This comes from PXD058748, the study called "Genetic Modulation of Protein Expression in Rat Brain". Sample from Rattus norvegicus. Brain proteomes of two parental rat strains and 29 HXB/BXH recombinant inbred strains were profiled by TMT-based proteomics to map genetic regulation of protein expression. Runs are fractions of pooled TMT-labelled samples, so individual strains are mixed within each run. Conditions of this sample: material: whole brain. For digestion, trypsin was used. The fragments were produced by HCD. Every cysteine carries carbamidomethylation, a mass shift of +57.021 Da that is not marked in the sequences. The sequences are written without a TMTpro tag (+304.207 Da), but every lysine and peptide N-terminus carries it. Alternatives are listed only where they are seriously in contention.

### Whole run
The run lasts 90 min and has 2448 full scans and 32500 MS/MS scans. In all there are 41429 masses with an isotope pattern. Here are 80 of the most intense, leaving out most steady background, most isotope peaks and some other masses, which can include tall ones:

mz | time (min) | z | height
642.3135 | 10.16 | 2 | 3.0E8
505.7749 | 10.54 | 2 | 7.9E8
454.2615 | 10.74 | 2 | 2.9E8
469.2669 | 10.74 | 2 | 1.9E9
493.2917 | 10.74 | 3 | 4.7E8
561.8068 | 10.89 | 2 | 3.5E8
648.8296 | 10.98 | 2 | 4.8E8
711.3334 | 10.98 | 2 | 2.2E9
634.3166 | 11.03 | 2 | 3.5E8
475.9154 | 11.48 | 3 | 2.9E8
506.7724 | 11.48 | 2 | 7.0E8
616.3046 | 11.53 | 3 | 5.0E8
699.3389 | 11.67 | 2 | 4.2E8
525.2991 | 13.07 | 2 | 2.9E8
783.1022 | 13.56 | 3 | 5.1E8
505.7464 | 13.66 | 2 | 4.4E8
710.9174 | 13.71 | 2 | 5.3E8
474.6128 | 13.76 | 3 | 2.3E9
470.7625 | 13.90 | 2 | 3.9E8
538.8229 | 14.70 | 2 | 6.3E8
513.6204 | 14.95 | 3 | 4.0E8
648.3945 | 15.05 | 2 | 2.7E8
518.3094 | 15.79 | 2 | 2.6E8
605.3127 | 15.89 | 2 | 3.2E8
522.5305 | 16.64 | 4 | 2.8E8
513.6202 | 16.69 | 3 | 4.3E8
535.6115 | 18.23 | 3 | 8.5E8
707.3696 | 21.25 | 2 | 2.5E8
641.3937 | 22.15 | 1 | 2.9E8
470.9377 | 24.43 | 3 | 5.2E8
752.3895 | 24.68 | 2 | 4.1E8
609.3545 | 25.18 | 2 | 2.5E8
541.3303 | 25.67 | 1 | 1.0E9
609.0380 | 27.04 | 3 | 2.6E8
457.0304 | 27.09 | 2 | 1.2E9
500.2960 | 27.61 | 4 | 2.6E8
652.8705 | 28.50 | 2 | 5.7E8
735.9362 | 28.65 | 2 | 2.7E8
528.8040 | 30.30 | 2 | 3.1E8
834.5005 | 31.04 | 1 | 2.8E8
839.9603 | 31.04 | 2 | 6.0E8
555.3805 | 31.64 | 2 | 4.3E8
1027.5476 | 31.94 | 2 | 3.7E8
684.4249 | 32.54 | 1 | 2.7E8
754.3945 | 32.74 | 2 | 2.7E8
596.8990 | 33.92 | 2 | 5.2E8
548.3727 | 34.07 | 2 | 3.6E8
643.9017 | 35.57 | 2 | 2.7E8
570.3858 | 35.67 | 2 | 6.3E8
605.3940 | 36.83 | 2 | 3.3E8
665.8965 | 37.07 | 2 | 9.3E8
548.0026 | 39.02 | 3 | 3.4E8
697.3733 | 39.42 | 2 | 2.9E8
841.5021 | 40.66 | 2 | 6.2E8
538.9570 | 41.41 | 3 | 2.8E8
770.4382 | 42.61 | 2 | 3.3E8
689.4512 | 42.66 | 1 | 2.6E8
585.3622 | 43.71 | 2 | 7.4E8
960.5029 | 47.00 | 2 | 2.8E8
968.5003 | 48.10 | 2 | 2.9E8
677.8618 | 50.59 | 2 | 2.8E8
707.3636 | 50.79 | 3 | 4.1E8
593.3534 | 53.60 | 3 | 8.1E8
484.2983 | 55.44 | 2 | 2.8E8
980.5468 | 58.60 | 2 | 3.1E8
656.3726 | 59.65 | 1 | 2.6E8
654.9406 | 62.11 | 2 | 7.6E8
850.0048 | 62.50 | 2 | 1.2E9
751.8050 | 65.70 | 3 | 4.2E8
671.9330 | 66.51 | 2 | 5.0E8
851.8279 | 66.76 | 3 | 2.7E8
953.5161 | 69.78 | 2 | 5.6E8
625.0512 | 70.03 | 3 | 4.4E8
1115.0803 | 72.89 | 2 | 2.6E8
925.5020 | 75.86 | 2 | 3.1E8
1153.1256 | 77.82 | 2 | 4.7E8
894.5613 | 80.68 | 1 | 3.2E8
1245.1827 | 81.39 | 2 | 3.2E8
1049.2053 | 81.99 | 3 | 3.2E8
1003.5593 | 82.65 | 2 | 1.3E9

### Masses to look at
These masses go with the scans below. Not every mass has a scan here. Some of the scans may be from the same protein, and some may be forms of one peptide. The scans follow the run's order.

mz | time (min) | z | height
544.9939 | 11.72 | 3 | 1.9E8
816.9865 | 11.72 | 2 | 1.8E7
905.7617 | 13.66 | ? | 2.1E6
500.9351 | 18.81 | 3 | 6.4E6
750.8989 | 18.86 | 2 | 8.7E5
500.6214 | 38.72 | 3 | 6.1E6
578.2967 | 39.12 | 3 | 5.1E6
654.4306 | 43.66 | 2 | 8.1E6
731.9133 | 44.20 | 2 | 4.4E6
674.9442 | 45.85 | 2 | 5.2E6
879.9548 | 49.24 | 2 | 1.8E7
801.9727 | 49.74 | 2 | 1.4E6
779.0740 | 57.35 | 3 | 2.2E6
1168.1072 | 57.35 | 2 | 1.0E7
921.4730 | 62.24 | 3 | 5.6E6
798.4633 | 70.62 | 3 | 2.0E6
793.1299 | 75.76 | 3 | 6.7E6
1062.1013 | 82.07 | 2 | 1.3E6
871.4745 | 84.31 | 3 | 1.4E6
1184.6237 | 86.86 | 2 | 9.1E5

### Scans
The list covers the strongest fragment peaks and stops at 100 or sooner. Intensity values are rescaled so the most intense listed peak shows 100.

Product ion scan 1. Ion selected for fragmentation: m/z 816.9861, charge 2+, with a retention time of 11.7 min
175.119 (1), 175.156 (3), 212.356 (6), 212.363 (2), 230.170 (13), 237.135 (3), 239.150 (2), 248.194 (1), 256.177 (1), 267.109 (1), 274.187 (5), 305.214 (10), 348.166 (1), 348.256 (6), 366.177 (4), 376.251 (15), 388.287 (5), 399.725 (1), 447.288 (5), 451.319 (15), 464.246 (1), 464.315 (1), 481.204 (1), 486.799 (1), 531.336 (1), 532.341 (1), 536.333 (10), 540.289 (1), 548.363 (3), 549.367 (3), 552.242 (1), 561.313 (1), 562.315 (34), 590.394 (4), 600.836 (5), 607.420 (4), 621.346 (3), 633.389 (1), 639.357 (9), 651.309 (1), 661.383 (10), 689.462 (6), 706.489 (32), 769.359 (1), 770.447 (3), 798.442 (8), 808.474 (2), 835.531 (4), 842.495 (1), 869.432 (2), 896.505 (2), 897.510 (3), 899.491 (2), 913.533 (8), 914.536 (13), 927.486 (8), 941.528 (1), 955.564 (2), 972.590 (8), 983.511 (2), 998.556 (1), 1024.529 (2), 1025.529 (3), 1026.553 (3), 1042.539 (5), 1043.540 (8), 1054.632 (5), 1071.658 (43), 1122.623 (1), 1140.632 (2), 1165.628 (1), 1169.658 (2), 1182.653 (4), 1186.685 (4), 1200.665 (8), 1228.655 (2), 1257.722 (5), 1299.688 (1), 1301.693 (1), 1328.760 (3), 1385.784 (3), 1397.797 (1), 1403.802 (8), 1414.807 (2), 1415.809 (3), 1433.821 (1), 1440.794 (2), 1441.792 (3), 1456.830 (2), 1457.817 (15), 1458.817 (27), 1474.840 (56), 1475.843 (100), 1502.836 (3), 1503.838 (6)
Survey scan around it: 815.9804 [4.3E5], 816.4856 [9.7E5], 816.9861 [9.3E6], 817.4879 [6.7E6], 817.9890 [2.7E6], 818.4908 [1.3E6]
Assignments: [(451.319, "y1+"), (607.420, "y2+"), (706.489, "y3+"), (835.531, "y4+"), (972.590, "y5+"), (486.799, "y5++"), (1071.658, "y6+"), (536.333, "y6++"), (1186.685, "y7+"), (1257.722, "y8+"), (376.251, "b1+"), (447.288, "b2+"), (562.315, "b3+"), (661.383, "b4+"), (798.442, "b5+"), (399.725, "b5++"), (927.486, "b6+"), (464.246, "b6++"), (1026.553, "b7+"), (1182.653, "b8+"), (590.394, "y2-NH3+"), (689.462, "y3-NH3+"), (955.564, "y5-NH3+"), (1054.632, "y6-NH3+"), (1169.658, "y7-NH3+"), (1165.628, "b8-NH3+"), (348.256, "a1+"), (633.389, "a4+"), (770.447, "a5+"), (899.491, "a6+"), (998.556, "a7+"), (808.474, "prec-NH3++"), (348.166, "int. VHE-H2O"), (366.177, "int. VHE"), (481.204, "int. DVHE"), (305.214, "intact tag")]
Top hit: AADVHEVRK
Certainty: 0.99
From: Pyruvate kinase PKM (Pkm, P11980)

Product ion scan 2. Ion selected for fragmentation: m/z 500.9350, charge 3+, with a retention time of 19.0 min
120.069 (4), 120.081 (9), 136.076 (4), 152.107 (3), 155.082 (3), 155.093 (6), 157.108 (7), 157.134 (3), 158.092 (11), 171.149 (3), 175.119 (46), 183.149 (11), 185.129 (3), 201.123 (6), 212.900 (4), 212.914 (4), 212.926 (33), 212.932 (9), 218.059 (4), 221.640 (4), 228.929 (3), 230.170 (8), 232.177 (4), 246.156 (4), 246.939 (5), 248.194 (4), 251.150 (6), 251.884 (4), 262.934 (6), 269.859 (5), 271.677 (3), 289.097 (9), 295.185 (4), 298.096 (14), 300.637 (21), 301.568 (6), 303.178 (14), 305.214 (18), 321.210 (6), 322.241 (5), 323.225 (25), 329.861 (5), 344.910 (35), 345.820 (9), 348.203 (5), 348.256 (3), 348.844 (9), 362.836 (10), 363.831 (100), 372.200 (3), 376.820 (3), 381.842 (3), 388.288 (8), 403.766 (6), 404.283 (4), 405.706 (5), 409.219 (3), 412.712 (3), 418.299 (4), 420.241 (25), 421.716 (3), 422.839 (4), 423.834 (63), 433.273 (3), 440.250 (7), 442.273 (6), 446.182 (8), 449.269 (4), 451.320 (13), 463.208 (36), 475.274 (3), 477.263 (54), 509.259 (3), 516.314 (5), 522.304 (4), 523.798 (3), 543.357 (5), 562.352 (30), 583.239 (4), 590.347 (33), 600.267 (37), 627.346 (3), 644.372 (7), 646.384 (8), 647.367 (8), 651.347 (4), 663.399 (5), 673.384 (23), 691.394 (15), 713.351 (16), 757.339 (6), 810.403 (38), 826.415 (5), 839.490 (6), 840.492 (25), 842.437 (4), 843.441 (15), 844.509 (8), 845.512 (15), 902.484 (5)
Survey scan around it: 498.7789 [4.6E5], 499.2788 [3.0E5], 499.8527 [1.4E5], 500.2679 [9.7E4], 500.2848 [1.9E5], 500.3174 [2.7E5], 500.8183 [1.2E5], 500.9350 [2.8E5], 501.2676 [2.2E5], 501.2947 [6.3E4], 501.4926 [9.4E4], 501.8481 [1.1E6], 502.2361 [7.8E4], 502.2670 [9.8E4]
Assignments: [(175.119, "y1+"), (246.156, "y2+"), (303.178, "y3+"), (463.208, "y4+"), (600.267, "y5+"), (300.637, "y5++"), (713.351, "y6+"), (810.403, "y7+"), (405.706, "y7++"), (420.241, "b1+"), (477.263, "b2+"), (590.347, "b3+"), (691.394, "b4+"), (157.108, "y1-H2O+"), (158.092, "y1-NH3+"), (446.182, "y4-NH3+"), (583.239, "y5-NH3+"), (673.384, "b4-H2O+"), (449.269, "a2+"), (562.352, "a3+"), (663.399, "a4+"), (289.097, "int. CGA"), (348.203, "int. PLH"), (305.214, "intact tag")]
Top hit: DGLTPLHCGAR
Certainty: 0.99
From: Ankyrin-3 (Ank3, O70511)

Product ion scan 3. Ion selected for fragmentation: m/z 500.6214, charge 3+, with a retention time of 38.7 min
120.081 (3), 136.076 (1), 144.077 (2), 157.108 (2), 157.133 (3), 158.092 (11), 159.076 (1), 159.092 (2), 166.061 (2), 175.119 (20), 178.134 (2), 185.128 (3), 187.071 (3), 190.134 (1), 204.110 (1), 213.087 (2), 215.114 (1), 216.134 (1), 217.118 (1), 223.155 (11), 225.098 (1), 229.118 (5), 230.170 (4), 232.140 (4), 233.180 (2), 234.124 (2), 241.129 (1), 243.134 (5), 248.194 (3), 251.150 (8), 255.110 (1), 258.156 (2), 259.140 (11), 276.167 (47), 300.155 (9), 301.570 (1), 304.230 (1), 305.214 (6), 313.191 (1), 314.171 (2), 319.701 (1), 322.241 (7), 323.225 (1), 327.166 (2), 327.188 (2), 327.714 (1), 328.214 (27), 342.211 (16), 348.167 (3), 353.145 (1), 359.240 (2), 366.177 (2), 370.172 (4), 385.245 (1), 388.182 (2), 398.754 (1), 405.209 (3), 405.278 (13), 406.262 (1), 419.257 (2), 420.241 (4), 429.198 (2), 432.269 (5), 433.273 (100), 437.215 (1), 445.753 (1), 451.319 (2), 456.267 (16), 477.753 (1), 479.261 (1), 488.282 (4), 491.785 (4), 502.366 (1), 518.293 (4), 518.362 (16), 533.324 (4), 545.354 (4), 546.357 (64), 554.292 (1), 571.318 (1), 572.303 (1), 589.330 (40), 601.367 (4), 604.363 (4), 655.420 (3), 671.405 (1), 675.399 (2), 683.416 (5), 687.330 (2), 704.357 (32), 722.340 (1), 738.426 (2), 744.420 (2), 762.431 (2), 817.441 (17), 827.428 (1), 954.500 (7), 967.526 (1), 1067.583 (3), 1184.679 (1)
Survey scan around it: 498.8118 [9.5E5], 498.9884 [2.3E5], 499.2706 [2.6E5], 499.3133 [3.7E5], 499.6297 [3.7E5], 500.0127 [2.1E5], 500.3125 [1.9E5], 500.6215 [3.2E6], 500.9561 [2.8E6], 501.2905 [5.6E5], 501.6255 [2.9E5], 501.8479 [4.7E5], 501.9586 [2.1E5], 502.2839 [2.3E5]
Assignments: [(175.119, "y1+"), (276.167, "y2+"), (405.209, "y3+"), (518.293, "y4+"), (589.330, "y5+"), (704.357, "y6+"), (817.441, "y7+"), (954.500, "y8+"), (477.753, "y8++"), (1067.583, "y9+"), (433.273, "b1+"), (546.357, "b2+"), (683.416, "b3+"), (342.211, "b3++"), (398.754, "b4++"), (456.267, "b5++"), (491.785, "b6++"), (157.108, "y1-H2O+"), (158.092, "y1-NH3+"), (258.156, "y2-H2O+"), (259.140, "y2-NH3+"), (388.182, "y3-NH3+"), (571.318, "y5-H2O+"), (572.303, "y5-NH3+"), (687.330, "y6-NH3+"), (405.278, "a1+"), (518.362, "a2+"), (655.420, "a3+"), (157.133, "int. AL-CO"), (159.076, "int. DA-CO"), (185.128, "int. AL"), (187.071, "int. DA"), (223.155, "int. LH-CO"), (229.118, "int. ID"), (243.134, "int. LE"), (251.150, "int. LH"), (300.155, "int. IDA"), (314.171, "int. ALE"), (366.177, "int. HID"), (429.198, "int. DALE"), (437.215, "int. HIDA"), (479.261, "int. LHID"), (305.214, "intact tag")]
Top hit: QLHIDALETR
Certainty: 0.99
From: Sorting nexin-16 (Snx16, P57769)

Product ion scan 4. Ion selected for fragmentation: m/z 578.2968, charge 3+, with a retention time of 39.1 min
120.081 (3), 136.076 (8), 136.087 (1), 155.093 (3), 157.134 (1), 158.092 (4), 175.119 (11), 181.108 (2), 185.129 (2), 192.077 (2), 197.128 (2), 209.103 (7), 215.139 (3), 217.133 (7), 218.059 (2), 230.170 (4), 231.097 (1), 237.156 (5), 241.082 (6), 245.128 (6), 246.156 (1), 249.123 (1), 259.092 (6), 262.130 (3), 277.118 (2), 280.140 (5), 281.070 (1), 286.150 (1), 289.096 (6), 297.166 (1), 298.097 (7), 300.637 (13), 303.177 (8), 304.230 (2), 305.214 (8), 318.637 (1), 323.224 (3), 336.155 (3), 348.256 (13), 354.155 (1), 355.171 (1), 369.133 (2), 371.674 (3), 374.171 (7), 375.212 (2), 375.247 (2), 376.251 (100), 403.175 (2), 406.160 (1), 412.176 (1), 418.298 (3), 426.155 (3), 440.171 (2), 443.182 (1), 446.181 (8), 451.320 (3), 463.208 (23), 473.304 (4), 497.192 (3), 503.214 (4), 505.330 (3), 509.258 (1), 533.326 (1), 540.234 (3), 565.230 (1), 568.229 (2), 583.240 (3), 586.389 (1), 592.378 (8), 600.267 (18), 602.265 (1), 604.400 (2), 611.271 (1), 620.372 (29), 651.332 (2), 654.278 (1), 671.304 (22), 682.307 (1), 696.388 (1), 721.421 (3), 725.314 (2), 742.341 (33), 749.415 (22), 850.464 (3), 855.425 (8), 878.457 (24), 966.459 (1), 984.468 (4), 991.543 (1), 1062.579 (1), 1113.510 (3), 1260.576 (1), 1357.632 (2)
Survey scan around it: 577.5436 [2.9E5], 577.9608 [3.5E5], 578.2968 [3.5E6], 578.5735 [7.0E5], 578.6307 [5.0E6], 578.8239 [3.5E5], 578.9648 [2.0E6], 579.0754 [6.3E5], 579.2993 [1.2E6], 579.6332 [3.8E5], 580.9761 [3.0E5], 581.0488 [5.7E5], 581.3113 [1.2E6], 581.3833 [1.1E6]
Assignments: [(175.119, "y1+"), (246.156, "y2+"), (303.177, "y3+"), (463.208, "y4+"), (600.267, "y5+"), (300.637, "y5++"), (671.304, "y6+"), (336.155, "y6++"), (742.341, "y7+"), (371.674, "y7++"), (855.425, "y8+"), (984.468, "y9+"), (1113.510, "y10+"), (1260.576, "y11+"), (1357.632, "y12+"), (376.251, "b1+"), (473.304, "b2+"), (620.372, "b3+"), (749.415, "b4+"), (878.457, "b5+"), (991.543, "b6+"), (1062.579, "b7+"), (158.092, "y1-NH3+"), (286.150, "y3-NH3+"), (446.181, "y4-NH3+"), (583.240, "y5-NH3+"), (654.278, "y6-NH3+"), (725.314, "y7-NH3+"), (966.459, "y9-H2O+"), (348.256, "a1+"), (592.378, "a3+"), (721.421, "a4+"), (850.464, "a5+"), (157.134, "int. IA-CO"), (181.108, "int. AH-CO"), (185.129, "int. IA"), (209.103, "int. AH"), (217.133, "int. PF-CO"), (218.059, "int. CG"), (231.097, "int. EE-CO"), (241.082, "int. EE-H2O"), (245.128, "int. PF"), (249.123, "int. FE-CO"), (259.092, "int. EE"), (277.118, "int. FE"), (280.140, "int. AAH"), (289.096, "int. CGA"), (298.097, "int. HC"), (369.133, "int. AHC"), (374.171, "int. PFE"), (406.160, "int. FEE"), (426.155, "int. AHCG"), (440.171, "int. AAHC"), (503.214, "int. PFEE"), (120.081, "imm(F)"), (305.214, "intact tag")]
Top hit: APFEEIAAHCGAR
Certainty: 0.99
From: EFR3 homolog B (Efr3b, A0A8I5ZM57)

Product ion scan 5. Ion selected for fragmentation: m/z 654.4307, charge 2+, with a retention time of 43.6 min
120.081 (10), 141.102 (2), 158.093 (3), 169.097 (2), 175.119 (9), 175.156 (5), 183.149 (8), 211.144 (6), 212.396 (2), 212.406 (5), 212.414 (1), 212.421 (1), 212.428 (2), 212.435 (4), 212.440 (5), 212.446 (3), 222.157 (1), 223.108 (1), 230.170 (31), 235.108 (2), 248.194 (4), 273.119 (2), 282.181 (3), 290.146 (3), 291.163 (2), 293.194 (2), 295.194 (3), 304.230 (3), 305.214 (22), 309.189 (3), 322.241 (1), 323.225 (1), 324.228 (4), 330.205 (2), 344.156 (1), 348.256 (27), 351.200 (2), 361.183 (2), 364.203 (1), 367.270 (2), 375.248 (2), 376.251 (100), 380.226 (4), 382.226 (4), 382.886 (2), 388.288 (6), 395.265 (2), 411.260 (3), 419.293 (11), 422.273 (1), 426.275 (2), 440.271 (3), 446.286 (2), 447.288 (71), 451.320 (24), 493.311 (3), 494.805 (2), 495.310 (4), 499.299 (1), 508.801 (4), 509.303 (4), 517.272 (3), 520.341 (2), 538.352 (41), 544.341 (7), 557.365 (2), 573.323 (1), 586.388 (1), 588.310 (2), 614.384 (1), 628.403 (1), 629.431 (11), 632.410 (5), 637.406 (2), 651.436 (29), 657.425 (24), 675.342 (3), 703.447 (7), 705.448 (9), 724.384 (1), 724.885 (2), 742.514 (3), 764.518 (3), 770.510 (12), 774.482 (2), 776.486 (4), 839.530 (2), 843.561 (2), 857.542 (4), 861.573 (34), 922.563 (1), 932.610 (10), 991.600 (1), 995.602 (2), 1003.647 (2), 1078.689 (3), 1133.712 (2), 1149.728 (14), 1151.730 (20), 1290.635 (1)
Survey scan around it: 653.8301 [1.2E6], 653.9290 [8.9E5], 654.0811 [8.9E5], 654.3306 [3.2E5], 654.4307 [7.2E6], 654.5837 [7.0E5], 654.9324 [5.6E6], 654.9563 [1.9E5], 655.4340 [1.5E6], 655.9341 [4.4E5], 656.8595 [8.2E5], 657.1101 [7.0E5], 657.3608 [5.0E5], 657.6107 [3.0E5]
Assignments: [(451.320, "y1+"), (538.352, "y2+"), (651.436, "y3+"), (764.518, "y4+"), (861.573, "y5+"), (932.610, "y6+"), (376.251, "b1+"), (447.288, "b2+"), (544.341, "b3+"), (657.425, "b4+"), (770.510, "b5+"), (857.542, "b6+"), (520.341, "y2-H2O+"), (843.561, "y5-H2O+"), (839.530, "b6-H2O+"), (348.256, "a1+"), (419.293, "a2+"), (629.431, "a4+"), (742.514, "a5+"), (141.102, "int. AP-CO"), (169.097, "int. AP"), (183.149, "int. PI-CO"), (211.144, "int. PI"), (282.181, "int. API"), (324.228, "int. PIL"), (395.265, "int. APIL"), (411.260, "int. PILS"), (305.214, "intact tag")]
Top hit: AAPILSK
Certainty: 0.99
From: Ankyrin-3 (Ank3, O70511)

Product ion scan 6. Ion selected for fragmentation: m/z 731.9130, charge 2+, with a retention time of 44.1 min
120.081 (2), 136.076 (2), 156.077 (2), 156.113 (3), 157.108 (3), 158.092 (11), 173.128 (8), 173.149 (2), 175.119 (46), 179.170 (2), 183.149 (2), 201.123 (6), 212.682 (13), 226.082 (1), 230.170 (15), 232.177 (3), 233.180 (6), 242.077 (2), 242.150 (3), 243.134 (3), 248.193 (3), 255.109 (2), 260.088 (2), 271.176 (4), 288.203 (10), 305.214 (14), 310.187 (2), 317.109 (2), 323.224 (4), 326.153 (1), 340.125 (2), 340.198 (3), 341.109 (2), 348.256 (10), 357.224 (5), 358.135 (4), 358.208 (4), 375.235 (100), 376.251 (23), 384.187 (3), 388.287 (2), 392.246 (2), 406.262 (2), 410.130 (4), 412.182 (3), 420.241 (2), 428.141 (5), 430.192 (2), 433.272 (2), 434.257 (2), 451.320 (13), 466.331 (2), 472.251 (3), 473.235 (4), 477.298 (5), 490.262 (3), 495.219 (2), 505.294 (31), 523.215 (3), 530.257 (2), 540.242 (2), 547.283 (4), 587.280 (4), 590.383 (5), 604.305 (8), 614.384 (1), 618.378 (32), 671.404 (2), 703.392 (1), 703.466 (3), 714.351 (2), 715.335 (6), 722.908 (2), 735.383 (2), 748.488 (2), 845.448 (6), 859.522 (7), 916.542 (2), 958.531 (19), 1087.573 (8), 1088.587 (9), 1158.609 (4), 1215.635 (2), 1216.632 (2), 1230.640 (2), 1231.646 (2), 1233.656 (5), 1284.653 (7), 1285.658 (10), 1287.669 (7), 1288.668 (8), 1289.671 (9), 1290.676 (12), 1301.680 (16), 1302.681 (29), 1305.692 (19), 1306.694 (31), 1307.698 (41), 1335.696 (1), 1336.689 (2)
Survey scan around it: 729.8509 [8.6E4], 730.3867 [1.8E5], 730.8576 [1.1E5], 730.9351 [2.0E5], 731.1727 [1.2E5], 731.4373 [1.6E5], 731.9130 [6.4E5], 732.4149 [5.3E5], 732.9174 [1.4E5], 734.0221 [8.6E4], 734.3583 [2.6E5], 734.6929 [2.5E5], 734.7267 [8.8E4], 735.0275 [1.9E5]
Assignments: [(175.119, "y1+"), (288.203, "y2+"), (375.235, "y3+"), (490.262, "y4+"), (547.283, "y5+"), (604.305, "y6+"), (845.448, "y8+"), (958.531, "y9+"), (1087.573, "y10+"), (376.251, "b1+"), (505.294, "b2+"), (618.378, "b3+"), (859.522, "b5+"), (916.542, "b6+"), (1088.587, "b8+"), (157.108, "y1-H2O+"), (158.092, "y1-NH3+"), (271.176, "y2-NH3+"), (357.224, "y3-H2O+"), (358.208, "y3-NH3+"), (472.251, "y4-H2O+"), (473.235, "y4-NH3+"), (530.257, "y5-NH3+"), (587.280, "y6-NH3+"), (714.351, "y7-H2O+"), (715.335, "y7-NH3+"), (348.256, "a1+"), (477.298, "a2+"), (590.383, "a3+"), (722.908, "prec-H2O++"), (173.128, "int. SL-CO"), (201.123, "int. SL"), (242.077, "int. GDS-H2O"), (242.150, "int. LQ"), (243.134, "int. EL"), (260.088, "int. GDS"), (317.109, "int. GGDS"), (358.135, "int. QGGD"), (305.214, "intact tag")]
Top hit: AELLQGGDSLR
Certainty: 0.99
From: Vesicle transport protein SEC20 (Bnip1, Q8VHI8)

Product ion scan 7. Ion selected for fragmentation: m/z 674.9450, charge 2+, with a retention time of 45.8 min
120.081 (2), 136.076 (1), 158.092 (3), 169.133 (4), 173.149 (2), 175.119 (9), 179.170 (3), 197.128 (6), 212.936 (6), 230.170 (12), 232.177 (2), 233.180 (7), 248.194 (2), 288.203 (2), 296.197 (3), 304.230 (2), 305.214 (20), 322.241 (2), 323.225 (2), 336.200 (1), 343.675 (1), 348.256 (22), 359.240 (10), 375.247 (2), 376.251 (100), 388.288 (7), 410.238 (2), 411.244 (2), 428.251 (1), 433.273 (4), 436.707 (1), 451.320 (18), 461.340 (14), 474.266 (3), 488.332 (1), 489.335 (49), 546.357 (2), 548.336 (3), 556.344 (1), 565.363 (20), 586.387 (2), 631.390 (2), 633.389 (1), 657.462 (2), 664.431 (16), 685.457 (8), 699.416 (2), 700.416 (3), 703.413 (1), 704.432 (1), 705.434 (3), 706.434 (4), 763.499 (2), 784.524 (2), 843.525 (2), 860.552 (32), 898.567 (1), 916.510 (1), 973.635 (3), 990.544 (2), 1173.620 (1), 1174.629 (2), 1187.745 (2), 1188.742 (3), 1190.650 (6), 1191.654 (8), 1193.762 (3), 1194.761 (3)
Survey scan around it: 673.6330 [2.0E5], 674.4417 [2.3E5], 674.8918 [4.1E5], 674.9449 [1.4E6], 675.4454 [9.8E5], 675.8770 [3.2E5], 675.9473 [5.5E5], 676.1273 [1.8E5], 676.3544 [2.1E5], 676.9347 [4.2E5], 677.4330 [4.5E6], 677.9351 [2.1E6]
Assignments: [(451.320, "y1+"), (565.363, "y2+"), (664.431, "y3+"), (763.499, "y4+"), (860.552, "y5+"), (973.635, "y6+"), (376.251, "b1+"), (489.335, "b2+"), (586.387, "b3+"), (685.457, "b4+"), (784.524, "b5+"), (898.567, "b6+"), (548.336, "y2-NH3+"), (843.525, "y5-NH3+"), (348.256, "a1+"), (461.340, "a2+"), (657.462, "a4+"), (169.133, "int. PV-CO"), (197.128, "int. PV"), (296.197, "int. PVV"), (410.238, "int. PVVN"), (305.214, "intact tag")]
Top hit: ALPVVNK
Certainty: 0.70
Alternative assignments: ALPVNVK (prob. 0.05)

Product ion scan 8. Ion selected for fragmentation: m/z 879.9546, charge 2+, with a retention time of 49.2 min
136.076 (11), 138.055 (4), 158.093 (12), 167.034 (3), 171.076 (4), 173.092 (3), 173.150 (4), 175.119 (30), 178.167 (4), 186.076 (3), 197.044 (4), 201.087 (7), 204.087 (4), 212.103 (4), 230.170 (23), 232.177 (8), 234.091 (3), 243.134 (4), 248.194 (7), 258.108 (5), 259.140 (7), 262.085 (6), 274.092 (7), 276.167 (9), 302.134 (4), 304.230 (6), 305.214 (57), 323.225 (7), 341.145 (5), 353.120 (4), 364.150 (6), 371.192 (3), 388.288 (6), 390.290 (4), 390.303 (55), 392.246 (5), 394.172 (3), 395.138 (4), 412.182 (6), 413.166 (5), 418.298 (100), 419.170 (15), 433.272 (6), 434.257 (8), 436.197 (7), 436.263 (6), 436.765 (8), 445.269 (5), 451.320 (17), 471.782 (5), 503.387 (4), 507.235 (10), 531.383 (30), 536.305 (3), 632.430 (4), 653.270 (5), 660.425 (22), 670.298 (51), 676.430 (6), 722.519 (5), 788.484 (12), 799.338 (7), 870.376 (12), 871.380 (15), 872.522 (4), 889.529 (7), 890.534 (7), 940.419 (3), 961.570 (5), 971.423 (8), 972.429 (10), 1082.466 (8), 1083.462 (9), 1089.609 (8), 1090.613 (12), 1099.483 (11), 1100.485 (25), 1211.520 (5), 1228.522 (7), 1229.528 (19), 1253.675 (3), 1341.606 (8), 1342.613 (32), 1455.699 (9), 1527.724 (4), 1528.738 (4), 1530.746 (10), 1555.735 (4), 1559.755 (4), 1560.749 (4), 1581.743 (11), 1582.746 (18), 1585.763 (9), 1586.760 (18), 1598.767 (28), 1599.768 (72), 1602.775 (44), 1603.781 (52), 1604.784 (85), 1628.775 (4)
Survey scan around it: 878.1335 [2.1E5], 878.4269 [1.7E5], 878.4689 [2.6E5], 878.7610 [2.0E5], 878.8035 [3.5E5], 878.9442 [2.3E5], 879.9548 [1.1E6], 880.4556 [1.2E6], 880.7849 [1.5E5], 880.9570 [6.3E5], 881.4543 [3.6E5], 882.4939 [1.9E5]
Assignments: [(175.119, "y1+"), (276.167, "y2+"), (436.197, "y3+"), (507.235, "y4+"), (670.298, "y5+"), (799.338, "y6+"), (870.376, "y7+"), (971.423, "y8+"), (1099.483, "y9+"), (1228.522, "y10+"), (1341.606, "y11+"), (418.298, "b1+"), (531.383, "b2+"), (660.425, "b3+"), (788.484, "b4+"), (889.529, "b5+"), (1089.609, "b7+"), (158.093, "y1-NH3+"), (259.140, "y2-NH3+"), (419.170, "y3-NH3+"), (653.270, "y5-NH3+"), (1082.466, "y9-NH3+"), (390.303, "a1+"), (503.387, "a2+"), (632.430, "a3+"), (302.134, "int. TAE"), (364.150, "int. AEY"), (371.192, "int. IEQ"), (395.138, "int. YAC"), (136.076, "imm(Y)"), (305.214, "intact tag"), (890.534, "b5+ iso1"), (972.429, "y8+ iso1"), (1083.462, "y9-NH3+ iso1")]
Top hit: LIEQTAEYACTR
Certainty: 0.99
From: Complex I assembly factor ACAD9, mitochondrial (Acad9, B1WC61)

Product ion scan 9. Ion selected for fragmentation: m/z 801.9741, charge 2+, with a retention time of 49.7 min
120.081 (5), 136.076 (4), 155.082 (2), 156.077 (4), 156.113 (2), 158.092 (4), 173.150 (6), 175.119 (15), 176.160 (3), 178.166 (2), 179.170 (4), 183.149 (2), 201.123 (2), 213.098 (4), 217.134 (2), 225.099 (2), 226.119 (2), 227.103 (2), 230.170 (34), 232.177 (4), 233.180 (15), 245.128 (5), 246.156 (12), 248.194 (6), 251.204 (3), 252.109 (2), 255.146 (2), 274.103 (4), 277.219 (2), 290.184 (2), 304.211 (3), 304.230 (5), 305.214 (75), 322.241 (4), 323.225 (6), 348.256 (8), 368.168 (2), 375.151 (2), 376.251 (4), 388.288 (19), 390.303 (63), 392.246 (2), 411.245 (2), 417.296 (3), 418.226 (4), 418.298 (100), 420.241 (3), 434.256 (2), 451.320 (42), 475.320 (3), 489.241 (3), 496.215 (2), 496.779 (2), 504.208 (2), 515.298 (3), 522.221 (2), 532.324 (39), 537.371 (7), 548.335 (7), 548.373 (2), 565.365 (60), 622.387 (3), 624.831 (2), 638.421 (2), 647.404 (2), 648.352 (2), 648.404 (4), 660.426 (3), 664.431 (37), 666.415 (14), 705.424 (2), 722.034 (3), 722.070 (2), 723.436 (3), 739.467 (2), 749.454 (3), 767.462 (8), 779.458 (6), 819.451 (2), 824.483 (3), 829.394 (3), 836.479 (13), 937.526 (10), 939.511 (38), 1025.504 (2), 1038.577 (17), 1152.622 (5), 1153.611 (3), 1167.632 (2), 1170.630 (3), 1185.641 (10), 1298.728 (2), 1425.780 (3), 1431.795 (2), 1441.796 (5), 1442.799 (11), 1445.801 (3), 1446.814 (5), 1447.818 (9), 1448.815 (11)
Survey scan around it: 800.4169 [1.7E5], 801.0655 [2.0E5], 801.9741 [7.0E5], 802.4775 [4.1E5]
Assignments: [(451.320, "y1+"), (664.431, "y3+"), (779.458, "y4+"), (836.479, "y5+"), (937.526, "y6+"), (1185.641, "y8+"), (418.298, "b1+"), (565.365, "b2+"), (666.415, "b3+"), (767.462, "b4+"), (824.483, "b5+"), (939.511, "b6+"), (1038.577, "b7+"), (1152.622, "b8+"), (548.335, "y2-NH3+"), (647.404, "y3-NH3+"), (819.451, "y5-NH3+"), (1167.632, "y8-H2O+"), (648.404, "b3-H2O+"), (749.454, "b4-H2O+"), (390.303, "a1+"), (537.371, "a2+"), (638.421, "a3+"), (739.467, "a4+"), (274.103, "int. TGD"), (375.151, "int. TTGD"), (120.081, "imm(F)"), (305.214, "intact tag")]
Top hit: IFTTGDVNK
Certainty: 0.99
From: Mitochondrial adenyl nucleotide antiporter SLC25A24 (Slc25a24, B1WC67)

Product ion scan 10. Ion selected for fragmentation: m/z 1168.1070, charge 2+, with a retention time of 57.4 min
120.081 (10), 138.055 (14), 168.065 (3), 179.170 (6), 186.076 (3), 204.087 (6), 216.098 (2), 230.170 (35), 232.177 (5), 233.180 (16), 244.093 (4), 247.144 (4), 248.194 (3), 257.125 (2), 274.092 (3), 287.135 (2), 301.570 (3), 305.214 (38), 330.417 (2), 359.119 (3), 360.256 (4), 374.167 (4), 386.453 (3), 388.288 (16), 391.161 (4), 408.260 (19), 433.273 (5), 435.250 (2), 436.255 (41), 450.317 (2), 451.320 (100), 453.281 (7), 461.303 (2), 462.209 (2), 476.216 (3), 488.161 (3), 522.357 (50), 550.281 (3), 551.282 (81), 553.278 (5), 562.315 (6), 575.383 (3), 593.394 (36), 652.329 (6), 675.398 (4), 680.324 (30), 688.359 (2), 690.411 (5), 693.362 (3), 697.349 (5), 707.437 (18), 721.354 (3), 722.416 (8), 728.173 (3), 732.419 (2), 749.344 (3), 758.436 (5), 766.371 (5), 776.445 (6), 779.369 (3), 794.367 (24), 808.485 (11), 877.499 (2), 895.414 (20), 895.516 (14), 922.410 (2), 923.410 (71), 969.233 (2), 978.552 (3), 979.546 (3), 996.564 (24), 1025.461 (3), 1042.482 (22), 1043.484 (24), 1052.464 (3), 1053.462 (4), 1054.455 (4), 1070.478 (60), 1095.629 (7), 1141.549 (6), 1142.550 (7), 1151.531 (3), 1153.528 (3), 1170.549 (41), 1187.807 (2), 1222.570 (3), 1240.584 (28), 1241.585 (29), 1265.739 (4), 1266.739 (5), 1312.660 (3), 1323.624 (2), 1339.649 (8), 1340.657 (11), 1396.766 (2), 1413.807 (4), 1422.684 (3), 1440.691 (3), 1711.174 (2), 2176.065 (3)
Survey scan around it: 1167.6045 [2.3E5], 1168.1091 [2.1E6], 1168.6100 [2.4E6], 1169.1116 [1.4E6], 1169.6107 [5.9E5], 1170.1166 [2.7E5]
Assignments: [(451.320, "y1+"), (522.357, "y2+"), (593.394, "y3+"), (707.437, "y4+"), (808.485, "y5+"), (895.516, "y6+"), (996.564, "y7+"), (1095.629, "y8+"), (1265.739, "y10+"), (436.255, "b1+"), (551.282, "b2+"), (680.324, "b3+"), (794.367, "b4+"), (923.410, "b5+"), (1070.478, "b6+"), (1240.584, "b8+"), (1339.649, "b9+"), (1440.691, "b10+"), (575.383, "y3-H2O+"), (690.411, "y4-NH3+"), (877.499, "y6-H2O+"), (978.552, "y7-H2O+"), (979.546, "y7-NH3+"), (1052.464, "b6-H2O+"), (1151.531, "b7-H2O+"), (1222.570, "b8-H2O+"), (1422.684, "b10-H2O+"), (408.260, "a1+"), (652.329, "a3+"), (766.371, "a4+"), (895.414, "a5+"), (1042.482, "a6+"), (216.098, "int. TN"), (244.093, "int. EN"), (247.144, "int. FV"), (257.125, "int. NAA"), (287.135, "int. TNA"), (359.119, "int. DEN"), (374.167, "int. STNA"), (391.161, "int. NEF"), (488.161, "int. DENE"), (120.081, "imm(F)"), (305.214, "intact tag"), (1043.484, "a6+ iso1"), (1241.585, "b8+ iso1"), (1266.739, "y10+ iso1"), (1340.657, "b9+ iso1")]
Top hit: MDENEFVAVTSTNAAK
Certainty: 0.99
From: Dihydropyrimidinase-related protein 4 (Dpysl4, Q62951)

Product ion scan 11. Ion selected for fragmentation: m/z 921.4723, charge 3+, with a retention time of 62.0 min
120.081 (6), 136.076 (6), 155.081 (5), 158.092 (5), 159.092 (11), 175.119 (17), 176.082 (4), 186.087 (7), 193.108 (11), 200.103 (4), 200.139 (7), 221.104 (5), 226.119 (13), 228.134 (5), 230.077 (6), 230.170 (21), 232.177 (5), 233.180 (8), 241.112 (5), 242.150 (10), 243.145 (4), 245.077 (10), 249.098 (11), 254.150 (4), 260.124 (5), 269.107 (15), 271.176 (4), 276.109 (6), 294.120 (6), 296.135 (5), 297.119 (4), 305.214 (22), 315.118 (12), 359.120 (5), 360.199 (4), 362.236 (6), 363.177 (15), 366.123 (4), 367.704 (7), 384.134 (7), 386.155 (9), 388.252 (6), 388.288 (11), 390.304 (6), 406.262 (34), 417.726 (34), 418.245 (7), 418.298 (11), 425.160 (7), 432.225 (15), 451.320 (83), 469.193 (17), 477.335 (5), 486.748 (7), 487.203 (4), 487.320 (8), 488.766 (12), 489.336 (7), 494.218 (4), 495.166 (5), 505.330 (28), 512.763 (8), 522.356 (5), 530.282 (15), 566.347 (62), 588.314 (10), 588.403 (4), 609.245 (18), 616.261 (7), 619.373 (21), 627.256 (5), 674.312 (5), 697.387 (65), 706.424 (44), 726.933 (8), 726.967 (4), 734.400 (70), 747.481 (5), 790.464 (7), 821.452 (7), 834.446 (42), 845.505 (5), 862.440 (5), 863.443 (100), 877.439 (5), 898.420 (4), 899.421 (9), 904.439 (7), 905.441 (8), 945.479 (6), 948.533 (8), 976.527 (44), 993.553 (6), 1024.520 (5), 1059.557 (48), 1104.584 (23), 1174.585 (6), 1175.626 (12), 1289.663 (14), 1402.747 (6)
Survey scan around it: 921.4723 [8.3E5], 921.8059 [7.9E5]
Assignments: [(451.320, "y1+"), (566.347, "y2+"), (697.387, "y3+"), (834.446, "y4+"), (417.726, "y4++"), (1059.557, "y6+"), (530.282, "y6++"), (1174.585, "y7+"), (406.262, "b1+"), (505.330, "b2+"), (619.373, "b3+"), (734.400, "b4+"), (863.443, "b5+"), (976.527, "b6+"), (1104.584, "b7+"), (1175.626, "b8+"), (1289.663, "b9+"), (1402.747, "b10+"), (945.479, "y5-NH3+"), (487.320, "b2-H2O+"), (1024.520, "b15-H2O++"), (477.335, "a2+"), (948.533, "a6+"), (158.092, "int. AN-CO"), (186.087, "int. AN"), (200.103, "int. QA"), (200.139, "int. NI-CO"), (226.119, "int. PQ"), (228.134, "int. NI"), (230.077, "int. ND"), (241.112, "int. HM-CO"), (242.150, "int. LQ"), (245.077, "int. DE"), (269.107, "int. HM"), (359.120, "int. NDE"), (363.177, "int. PQH"), (384.134, "int. HMD"), (494.218, "int. PQHM"), (609.245, "int. PQHMD"), (159.092, "imm(W)"), (305.214, "intact tag")]
Top hit: TVNDELQANIWDPQHMDK
Certainty: 0.99
From: EFR3 homolog B (Efr3b, A0A8I5ZM57)

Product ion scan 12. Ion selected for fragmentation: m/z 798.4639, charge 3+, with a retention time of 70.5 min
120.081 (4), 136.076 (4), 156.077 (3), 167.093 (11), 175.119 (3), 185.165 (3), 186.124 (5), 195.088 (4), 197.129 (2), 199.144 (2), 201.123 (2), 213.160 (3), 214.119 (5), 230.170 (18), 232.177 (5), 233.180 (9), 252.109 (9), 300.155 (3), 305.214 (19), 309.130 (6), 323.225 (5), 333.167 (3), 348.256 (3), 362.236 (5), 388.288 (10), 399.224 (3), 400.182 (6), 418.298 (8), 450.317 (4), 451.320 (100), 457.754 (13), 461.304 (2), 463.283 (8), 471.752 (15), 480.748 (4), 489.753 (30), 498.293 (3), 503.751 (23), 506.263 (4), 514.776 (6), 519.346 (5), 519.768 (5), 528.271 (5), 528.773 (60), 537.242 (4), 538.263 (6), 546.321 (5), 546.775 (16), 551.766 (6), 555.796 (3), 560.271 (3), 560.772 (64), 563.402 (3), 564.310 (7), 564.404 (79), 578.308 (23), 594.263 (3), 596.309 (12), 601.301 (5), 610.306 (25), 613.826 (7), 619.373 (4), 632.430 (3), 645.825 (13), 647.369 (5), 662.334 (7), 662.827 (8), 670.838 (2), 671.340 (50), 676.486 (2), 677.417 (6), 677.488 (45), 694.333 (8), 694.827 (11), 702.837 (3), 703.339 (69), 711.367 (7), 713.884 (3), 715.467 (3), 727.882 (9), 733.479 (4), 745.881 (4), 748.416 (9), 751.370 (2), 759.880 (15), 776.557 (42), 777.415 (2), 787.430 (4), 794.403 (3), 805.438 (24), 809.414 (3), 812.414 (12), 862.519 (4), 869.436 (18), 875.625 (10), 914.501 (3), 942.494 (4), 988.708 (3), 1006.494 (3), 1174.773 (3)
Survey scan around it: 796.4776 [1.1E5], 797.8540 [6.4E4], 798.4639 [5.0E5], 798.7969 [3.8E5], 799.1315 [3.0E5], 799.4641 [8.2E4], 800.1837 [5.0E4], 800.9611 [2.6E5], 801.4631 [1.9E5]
Assignments: [(451.320, "y1+"), (564.404, "y2+"), (677.488, "y3+"), (776.557, "y4+"), (875.625, "y5+"), (988.708, "y6+"), (1174.773, "y8+"), (362.236, "b1+"), (463.283, "b2+"), (711.367, "b4+"), (812.414, "b5+"), (869.436, "b6+"), (1006.494, "b7+"), (503.751, "b7++"), (560.772, "b8++"), (610.306, "b9++"), (645.825, "b10++"), (703.339, "b11++"), (759.880, "b12++"), (809.414, "b13++"), (546.321, "b3-CH4SO+"), (647.369, "b4-CH4SO+"), (748.416, "b5-CH4SO+"), (794.403, "b5-H2O+"), (805.438, "b6-CH4SO+"), (942.494, "b7-CH4SO+"), (551.766, "b8-H2O++"), (601.301, "b9-H2O++"), (694.333, "b11-H2O++"), (694.827, "b11-NH3++"), (751.370, "b12-NH3++"), (167.093, "int. GH-CO"), (185.165, "int. LV-CO"), (186.124, "int. NV-CO"), (195.088, "int. GH"), (199.144, "int. VV"), (213.160, "int. LV"), (214.119, "int. NV"), (252.109, "int. HN"), (300.155, "int. ADL"), (309.130, "int. GHN"), (399.224, "int. VADL"), (400.182, "int. NVAD"), (305.214, "intact tag")]
Top hit: GTM[+15.9949]TTGHNVADLVVILK
Certainty: 0.99
From: Interleukin enhancer-binding factor 2 (Ilf2, Q7TP98)

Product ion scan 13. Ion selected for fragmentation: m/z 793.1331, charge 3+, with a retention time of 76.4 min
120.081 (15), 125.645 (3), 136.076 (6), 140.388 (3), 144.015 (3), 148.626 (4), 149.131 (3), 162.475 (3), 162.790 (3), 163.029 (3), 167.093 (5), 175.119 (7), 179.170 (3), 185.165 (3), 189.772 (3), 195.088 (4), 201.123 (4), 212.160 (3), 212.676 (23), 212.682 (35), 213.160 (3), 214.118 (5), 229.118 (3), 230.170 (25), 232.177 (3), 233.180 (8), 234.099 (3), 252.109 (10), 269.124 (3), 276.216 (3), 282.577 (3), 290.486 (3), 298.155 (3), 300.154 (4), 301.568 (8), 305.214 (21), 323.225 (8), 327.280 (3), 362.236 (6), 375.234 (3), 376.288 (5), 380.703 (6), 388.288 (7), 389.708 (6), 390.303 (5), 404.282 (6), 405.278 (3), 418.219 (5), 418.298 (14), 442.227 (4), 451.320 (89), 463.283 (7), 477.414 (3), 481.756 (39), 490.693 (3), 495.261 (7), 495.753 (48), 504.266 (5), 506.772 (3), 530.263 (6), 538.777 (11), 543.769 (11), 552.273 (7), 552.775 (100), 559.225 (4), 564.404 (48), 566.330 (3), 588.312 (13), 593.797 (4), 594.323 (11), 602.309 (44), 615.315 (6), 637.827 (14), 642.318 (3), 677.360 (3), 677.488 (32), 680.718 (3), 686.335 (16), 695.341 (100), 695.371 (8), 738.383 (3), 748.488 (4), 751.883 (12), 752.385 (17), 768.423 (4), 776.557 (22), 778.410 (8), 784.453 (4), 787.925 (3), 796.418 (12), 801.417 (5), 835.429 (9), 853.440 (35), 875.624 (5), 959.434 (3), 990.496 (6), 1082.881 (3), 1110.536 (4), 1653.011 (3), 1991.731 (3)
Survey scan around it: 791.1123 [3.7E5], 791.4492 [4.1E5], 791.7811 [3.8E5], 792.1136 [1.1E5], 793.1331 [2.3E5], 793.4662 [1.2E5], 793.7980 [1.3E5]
Compared with scan 12, the neutral mass is about 15.99 Da lighter. Shared peaks include that scan's b1+, b2+, y1+, y2+, y3+, y4+ and y5+. Moved by the same mass, divided by the ion's charge: that scan's b4+ to 695.371, b5+ to 796.418, b6+ to 853.440, b7+ to 990.496, b7++ to 495.753.
Assignments: [(451.320, "y1+"), (564.404, "y2+"), (677.488, "y3+"), (776.557, "y4+"), (875.624, "y5+"), (362.236, "b1+"), (463.283, "b2+"), (594.323, "b3+"), (695.371, "b4+"), (796.418, "b5+"), (853.440, "b6+"), (990.496, "b7+"), (495.753, "b7++"), (552.775, "b8++"), (602.309, "b9++"), (637.827, "b10++"), (695.341, "b11++"), (751.883, "b12++"), (801.417, "b13++"), (677.360, "b4-H2O+"), (778.410, "b5-H2O+"), (835.429, "b6-H2O+"), (543.769, "b8-H2O++"), (593.797, "b9-NH3++"), (686.335, "b11-H2O++"), (566.330, "a3+"), (768.423, "a5+"), (167.093, "int. GH-CO"), (185.165, "int. LV-CO"), (195.088, "int. GH"), (201.123, "int. DL-CO"), (213.160, "int. LV"), (214.118, "int. NV"), (229.118, "int. DL"), (252.109, "int. HN"), (300.154, "int. ADL"), (305.214, "intact tag"), (752.385, "b12++ iso1")]
Top hit: GTMTTGHNVADLVVILK
Certainty: 0.99
From: Interleukin enhancer-binding factor 2 (Ilf2, Q7TP98)

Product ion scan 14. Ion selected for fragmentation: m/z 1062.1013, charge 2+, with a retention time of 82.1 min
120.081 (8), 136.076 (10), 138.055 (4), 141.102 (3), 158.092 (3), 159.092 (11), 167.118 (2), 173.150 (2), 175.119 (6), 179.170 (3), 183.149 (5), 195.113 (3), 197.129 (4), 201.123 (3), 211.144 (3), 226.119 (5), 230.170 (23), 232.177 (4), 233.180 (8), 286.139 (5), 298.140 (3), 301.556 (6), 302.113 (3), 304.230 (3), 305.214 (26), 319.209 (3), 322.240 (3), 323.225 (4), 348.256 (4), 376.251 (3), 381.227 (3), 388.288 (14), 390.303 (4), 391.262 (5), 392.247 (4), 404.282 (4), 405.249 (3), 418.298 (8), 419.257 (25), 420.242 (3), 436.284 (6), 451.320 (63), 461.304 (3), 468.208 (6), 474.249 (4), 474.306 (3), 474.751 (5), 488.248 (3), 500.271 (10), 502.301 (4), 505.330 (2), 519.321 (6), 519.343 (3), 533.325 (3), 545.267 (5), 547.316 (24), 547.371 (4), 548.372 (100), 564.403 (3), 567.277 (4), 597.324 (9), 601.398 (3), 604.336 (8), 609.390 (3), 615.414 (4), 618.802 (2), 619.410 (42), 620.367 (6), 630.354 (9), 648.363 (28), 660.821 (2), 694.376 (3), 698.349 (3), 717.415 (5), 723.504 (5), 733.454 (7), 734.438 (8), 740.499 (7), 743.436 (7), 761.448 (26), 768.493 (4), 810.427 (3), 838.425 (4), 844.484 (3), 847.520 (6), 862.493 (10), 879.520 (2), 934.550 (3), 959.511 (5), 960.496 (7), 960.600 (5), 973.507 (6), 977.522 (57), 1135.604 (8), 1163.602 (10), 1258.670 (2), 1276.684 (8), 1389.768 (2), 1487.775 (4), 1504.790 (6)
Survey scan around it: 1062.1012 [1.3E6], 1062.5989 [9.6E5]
Assignments: [(451.320, "y1+"), (548.372, "y2+"), (619.410, "y3+"), (734.438, "y4+"), (847.520, "y5+"), (960.600, "y6+"), (419.257, "b1+"), (547.316, "b2+"), (648.363, "b3+"), (761.448, "b4+"), (862.493, "b5+"), (977.522, "b6+"), (1163.602, "b7+"), (1276.684, "b8+"), (1389.768, "b9+"), (1504.790, "b10+"), (601.398, "y3-H2O+"), (717.415, "y4-NH3+"), (630.354, "b3-H2O+"), (743.436, "b4-H2O+"), (844.484, "b5-H2O+"), (959.511, "b6-H2O+"), (960.496, "b6-NH3+"), (1258.670, "b8-H2O+"), (1487.775, "b10-NH3+"), (391.262, "a1+"), (519.321, "a2+"), (620.367, "a3+"), (733.454, "a4+"), (1135.604, "a7+"), (302.113, "int. DW"), (159.092, "imm(W)"), (305.214, "intact tag")]
Top hit: NQTLTDWLLDAPK
Certainty: 0.99
From: Synaptojanin-1 (Synj1, Q62910)

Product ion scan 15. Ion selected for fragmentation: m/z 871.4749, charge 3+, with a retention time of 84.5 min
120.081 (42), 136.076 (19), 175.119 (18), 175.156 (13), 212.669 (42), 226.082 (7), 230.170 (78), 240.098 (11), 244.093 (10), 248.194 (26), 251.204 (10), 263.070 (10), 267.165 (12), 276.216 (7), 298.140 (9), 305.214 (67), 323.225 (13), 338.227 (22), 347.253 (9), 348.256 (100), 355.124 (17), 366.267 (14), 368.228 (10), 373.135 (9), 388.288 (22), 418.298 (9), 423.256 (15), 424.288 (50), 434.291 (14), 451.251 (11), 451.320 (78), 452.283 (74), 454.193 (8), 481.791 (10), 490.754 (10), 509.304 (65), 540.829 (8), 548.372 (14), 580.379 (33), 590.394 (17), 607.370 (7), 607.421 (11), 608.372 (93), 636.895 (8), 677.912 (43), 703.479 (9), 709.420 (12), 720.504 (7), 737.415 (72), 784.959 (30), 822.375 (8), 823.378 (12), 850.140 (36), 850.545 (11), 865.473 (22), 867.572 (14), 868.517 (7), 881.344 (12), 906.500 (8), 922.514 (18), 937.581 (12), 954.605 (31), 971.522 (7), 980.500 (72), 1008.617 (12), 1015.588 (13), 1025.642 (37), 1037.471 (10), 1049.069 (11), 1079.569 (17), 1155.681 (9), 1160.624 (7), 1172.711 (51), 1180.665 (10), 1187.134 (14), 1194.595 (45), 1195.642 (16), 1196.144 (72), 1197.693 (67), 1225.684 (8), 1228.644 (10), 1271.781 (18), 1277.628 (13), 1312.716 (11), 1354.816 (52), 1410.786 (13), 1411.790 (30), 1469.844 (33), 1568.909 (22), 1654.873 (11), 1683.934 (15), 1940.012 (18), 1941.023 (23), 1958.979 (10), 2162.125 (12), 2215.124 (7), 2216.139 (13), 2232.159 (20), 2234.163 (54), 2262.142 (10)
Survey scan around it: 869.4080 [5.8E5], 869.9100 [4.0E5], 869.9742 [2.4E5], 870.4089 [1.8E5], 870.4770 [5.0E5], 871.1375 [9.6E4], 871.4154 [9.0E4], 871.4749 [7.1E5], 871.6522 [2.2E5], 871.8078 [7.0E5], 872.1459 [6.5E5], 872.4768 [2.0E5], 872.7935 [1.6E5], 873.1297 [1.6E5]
Assignments: [(451.320, "y1+"), (607.421, "y2+"), (720.504, "y3+"), (867.572, "y4+"), (434.291, "y4++"), (954.605, "y5+"), (1025.642, "y6+"), (1172.711, "y7+"), (1271.781, "y8+"), (452.283, "b1+"), (509.304, "b2+"), (608.372, "b3+"), (737.415, "b4+"), (865.473, "b5+"), (980.500, "b6+"), (1079.569, "b7+"), (1194.595, "b8+"), (590.394, "y2-NH3+"), (703.479, "y3-NH3+"), (850.545, "y4-NH3+"), (937.581, "y5-NH3+"), (1008.617, "y6-NH3+"), (1155.681, "y7-NH3+"), (1354.816, "y9-CH4SO+"), (1469.844, "y10-CH4SO+"), (1568.909, "y11-CH4SO+"), (1683.934, "y12-CH4SO+"), (1277.628, "b9-CH4SO+"), (424.288, "a1+"), (580.379, "a3+"), (709.420, "a4+"), (850.140, "prec-CH4SO+++"), (355.124, "int. EQD-H2O"), (373.135, "int. EQD"), (120.081, "imm(F)"), (305.214, "intact tag")]
Top hit: FGVEQDVDM[+15.9949]VFASFIRK
Certainty: 0.99
From: Pyruvate kinase PKM (Pkm, P11980)

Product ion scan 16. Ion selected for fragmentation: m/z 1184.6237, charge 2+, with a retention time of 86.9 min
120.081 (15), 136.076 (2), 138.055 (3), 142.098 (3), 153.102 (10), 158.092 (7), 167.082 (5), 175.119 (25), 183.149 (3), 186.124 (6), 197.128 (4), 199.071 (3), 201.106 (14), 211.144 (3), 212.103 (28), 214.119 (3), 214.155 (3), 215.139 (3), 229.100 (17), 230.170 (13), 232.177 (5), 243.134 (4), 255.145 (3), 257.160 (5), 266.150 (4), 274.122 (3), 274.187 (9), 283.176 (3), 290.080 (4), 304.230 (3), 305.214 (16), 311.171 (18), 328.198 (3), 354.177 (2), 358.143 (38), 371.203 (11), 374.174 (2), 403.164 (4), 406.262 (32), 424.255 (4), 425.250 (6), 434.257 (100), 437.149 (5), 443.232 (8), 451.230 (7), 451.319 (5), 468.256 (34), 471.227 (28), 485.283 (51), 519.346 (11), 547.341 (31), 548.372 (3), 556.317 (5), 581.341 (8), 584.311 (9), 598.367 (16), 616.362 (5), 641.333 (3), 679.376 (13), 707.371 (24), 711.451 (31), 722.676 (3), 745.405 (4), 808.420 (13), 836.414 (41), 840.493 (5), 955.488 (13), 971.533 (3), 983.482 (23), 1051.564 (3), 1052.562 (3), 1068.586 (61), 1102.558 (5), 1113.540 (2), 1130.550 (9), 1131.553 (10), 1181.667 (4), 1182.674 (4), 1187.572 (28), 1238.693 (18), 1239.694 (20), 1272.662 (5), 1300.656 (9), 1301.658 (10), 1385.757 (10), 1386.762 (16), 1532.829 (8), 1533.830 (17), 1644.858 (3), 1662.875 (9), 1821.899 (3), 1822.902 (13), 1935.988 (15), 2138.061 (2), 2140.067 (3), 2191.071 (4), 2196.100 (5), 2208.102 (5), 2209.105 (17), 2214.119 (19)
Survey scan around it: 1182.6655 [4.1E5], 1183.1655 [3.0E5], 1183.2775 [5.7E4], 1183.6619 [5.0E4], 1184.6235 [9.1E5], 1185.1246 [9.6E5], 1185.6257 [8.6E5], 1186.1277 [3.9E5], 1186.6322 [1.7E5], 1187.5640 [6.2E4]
Assignments: [(175.119, "y1+"), (274.187, "y2+"), (485.283, "y4+"), (598.367, "y5+"), (711.451, "y6+"), (840.493, "y7+"), (971.533, "y8+"), (1068.586, "y9+"), (1181.667, "y10+"), (1238.693, "y11+"), (1385.757, "y12+"), (1532.829, "y13+"), (1821.899, "y15+"), (434.257, "b1+"), (547.341, "b2+"), (707.371, "b3+"), (836.414, "b4+"), (983.482, "b5+"), (1130.550, "b6+"), (1187.572, "b7+"), (1300.656, "b8+"), (158.092, "y1-NH3+"), (257.160, "y2-NH3+"), (371.203, "y3-NH3+"), (468.256, "y4-NH3+"), (581.341, "y5-NH3+"), (1051.564, "y9-NH3+"), (1644.858, "y14-NH3+"), (406.262, "a1+"), (519.346, "a2+"), (679.376, "a3+"), (808.420, "a4+"), (955.488, "a5+"), (1102.558, "a6+"), (1272.662, "a8+"), (183.149, "int. IP-CO"), (186.124, "int. NV-CO"), (201.106, "int. PM-CO"), (211.144, "int. IP"), (212.103, "int. PN"), (214.119, "int. NV"), (215.139, "int. EI-CO"), (229.100, "int. PM"), (243.134, "int. EI"), (274.122, "int. LC"), (290.080, "int. CE"), (311.171, "int. PNV"), (358.143, "int. PME"), (374.174, "int. MEI"), (403.164, "int. LCE"), (424.255, "int. LPNV"), (437.149, "int. CEF"), (471.227, "int. IPME"), (584.311, "int. PMEIL"), (120.081, "imm(F)"), (305.214, "intact tag"), (1052.562, "y9-NH3+ iso1"), (1131.553, "b6+ iso1"), (1182.674, "y10+ iso1"), (1239.694, "y11+ iso1"), (1301.658, "b8+ iso1"), (1386.762, "y12+ iso1")]
Top hit: ELCEFFGIPMEILPNVR
Certainty: 0.99
From: Glycerol kinase (Gk, Q63060)

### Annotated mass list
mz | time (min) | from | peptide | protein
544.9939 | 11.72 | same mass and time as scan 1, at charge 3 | AADVHEVRK | Pkm
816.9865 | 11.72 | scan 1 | AADVHEVRK | Pkm
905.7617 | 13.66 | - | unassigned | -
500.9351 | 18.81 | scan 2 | DGLTPLHCGAR | Ank3
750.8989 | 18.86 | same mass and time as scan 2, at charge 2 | DGLTPLHCGAR | Ank3
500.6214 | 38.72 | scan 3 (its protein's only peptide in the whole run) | QLHIDALETR | Snx16 (rests on one peptide)
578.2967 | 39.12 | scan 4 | APFEEIAAHCGAR | Efr3b
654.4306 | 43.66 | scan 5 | AAPILSK | Ank3
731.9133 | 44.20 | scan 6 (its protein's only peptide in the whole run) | AELLQGGDSLR | Bnip1 (rests on one peptide)
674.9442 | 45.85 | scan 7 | ALPVVNK (uncertain) | -
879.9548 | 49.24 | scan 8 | LIEQTAEYACTR | Acad9
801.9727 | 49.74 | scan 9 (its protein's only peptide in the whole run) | IFTTGDVNK | Slc25a24 (rests on one peptide)
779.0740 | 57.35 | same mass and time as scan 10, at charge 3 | MDENEFVAVTSTNAAK | Dpysl4
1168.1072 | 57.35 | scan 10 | MDENEFVAVTSTNAAK | Dpysl4
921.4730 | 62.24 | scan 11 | TVNDELQANIWDPQHMDK | Efr3b
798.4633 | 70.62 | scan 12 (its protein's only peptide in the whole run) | GTM[+15.9949]TTGHNVADLVVILK | Ilf2 (rests on one peptide)
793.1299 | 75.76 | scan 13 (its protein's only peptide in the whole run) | GTMTTGHNVADLVVILK | Ilf2 (rests on one peptide)
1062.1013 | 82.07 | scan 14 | NQTLTDWLLDAPK | Synj1
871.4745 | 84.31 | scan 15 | FGVEQDVDM[+15.9949]VFASFIRK | Pkm
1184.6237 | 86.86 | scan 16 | ELCEFFGIPMEILPNVR | Gk

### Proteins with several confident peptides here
- Scans 1 and 15: 2 peptides of Pyruvate kinase PKM (Pkm, P11980). These scans cover residues 231-256 of its 531 residues.
- Scans 2 and 5: 2 peptides of Ankyrin-3 (Ank3, O70511). These scans cover residues 308-318 and 332-338 of its 2622 residues.
- Scans 4 and 11: 2 peptides of EFR3 homolog B (Efr3b, A0A8I5ZM57). These scans cover residues 178-195 and 754-766 of its 817 residues.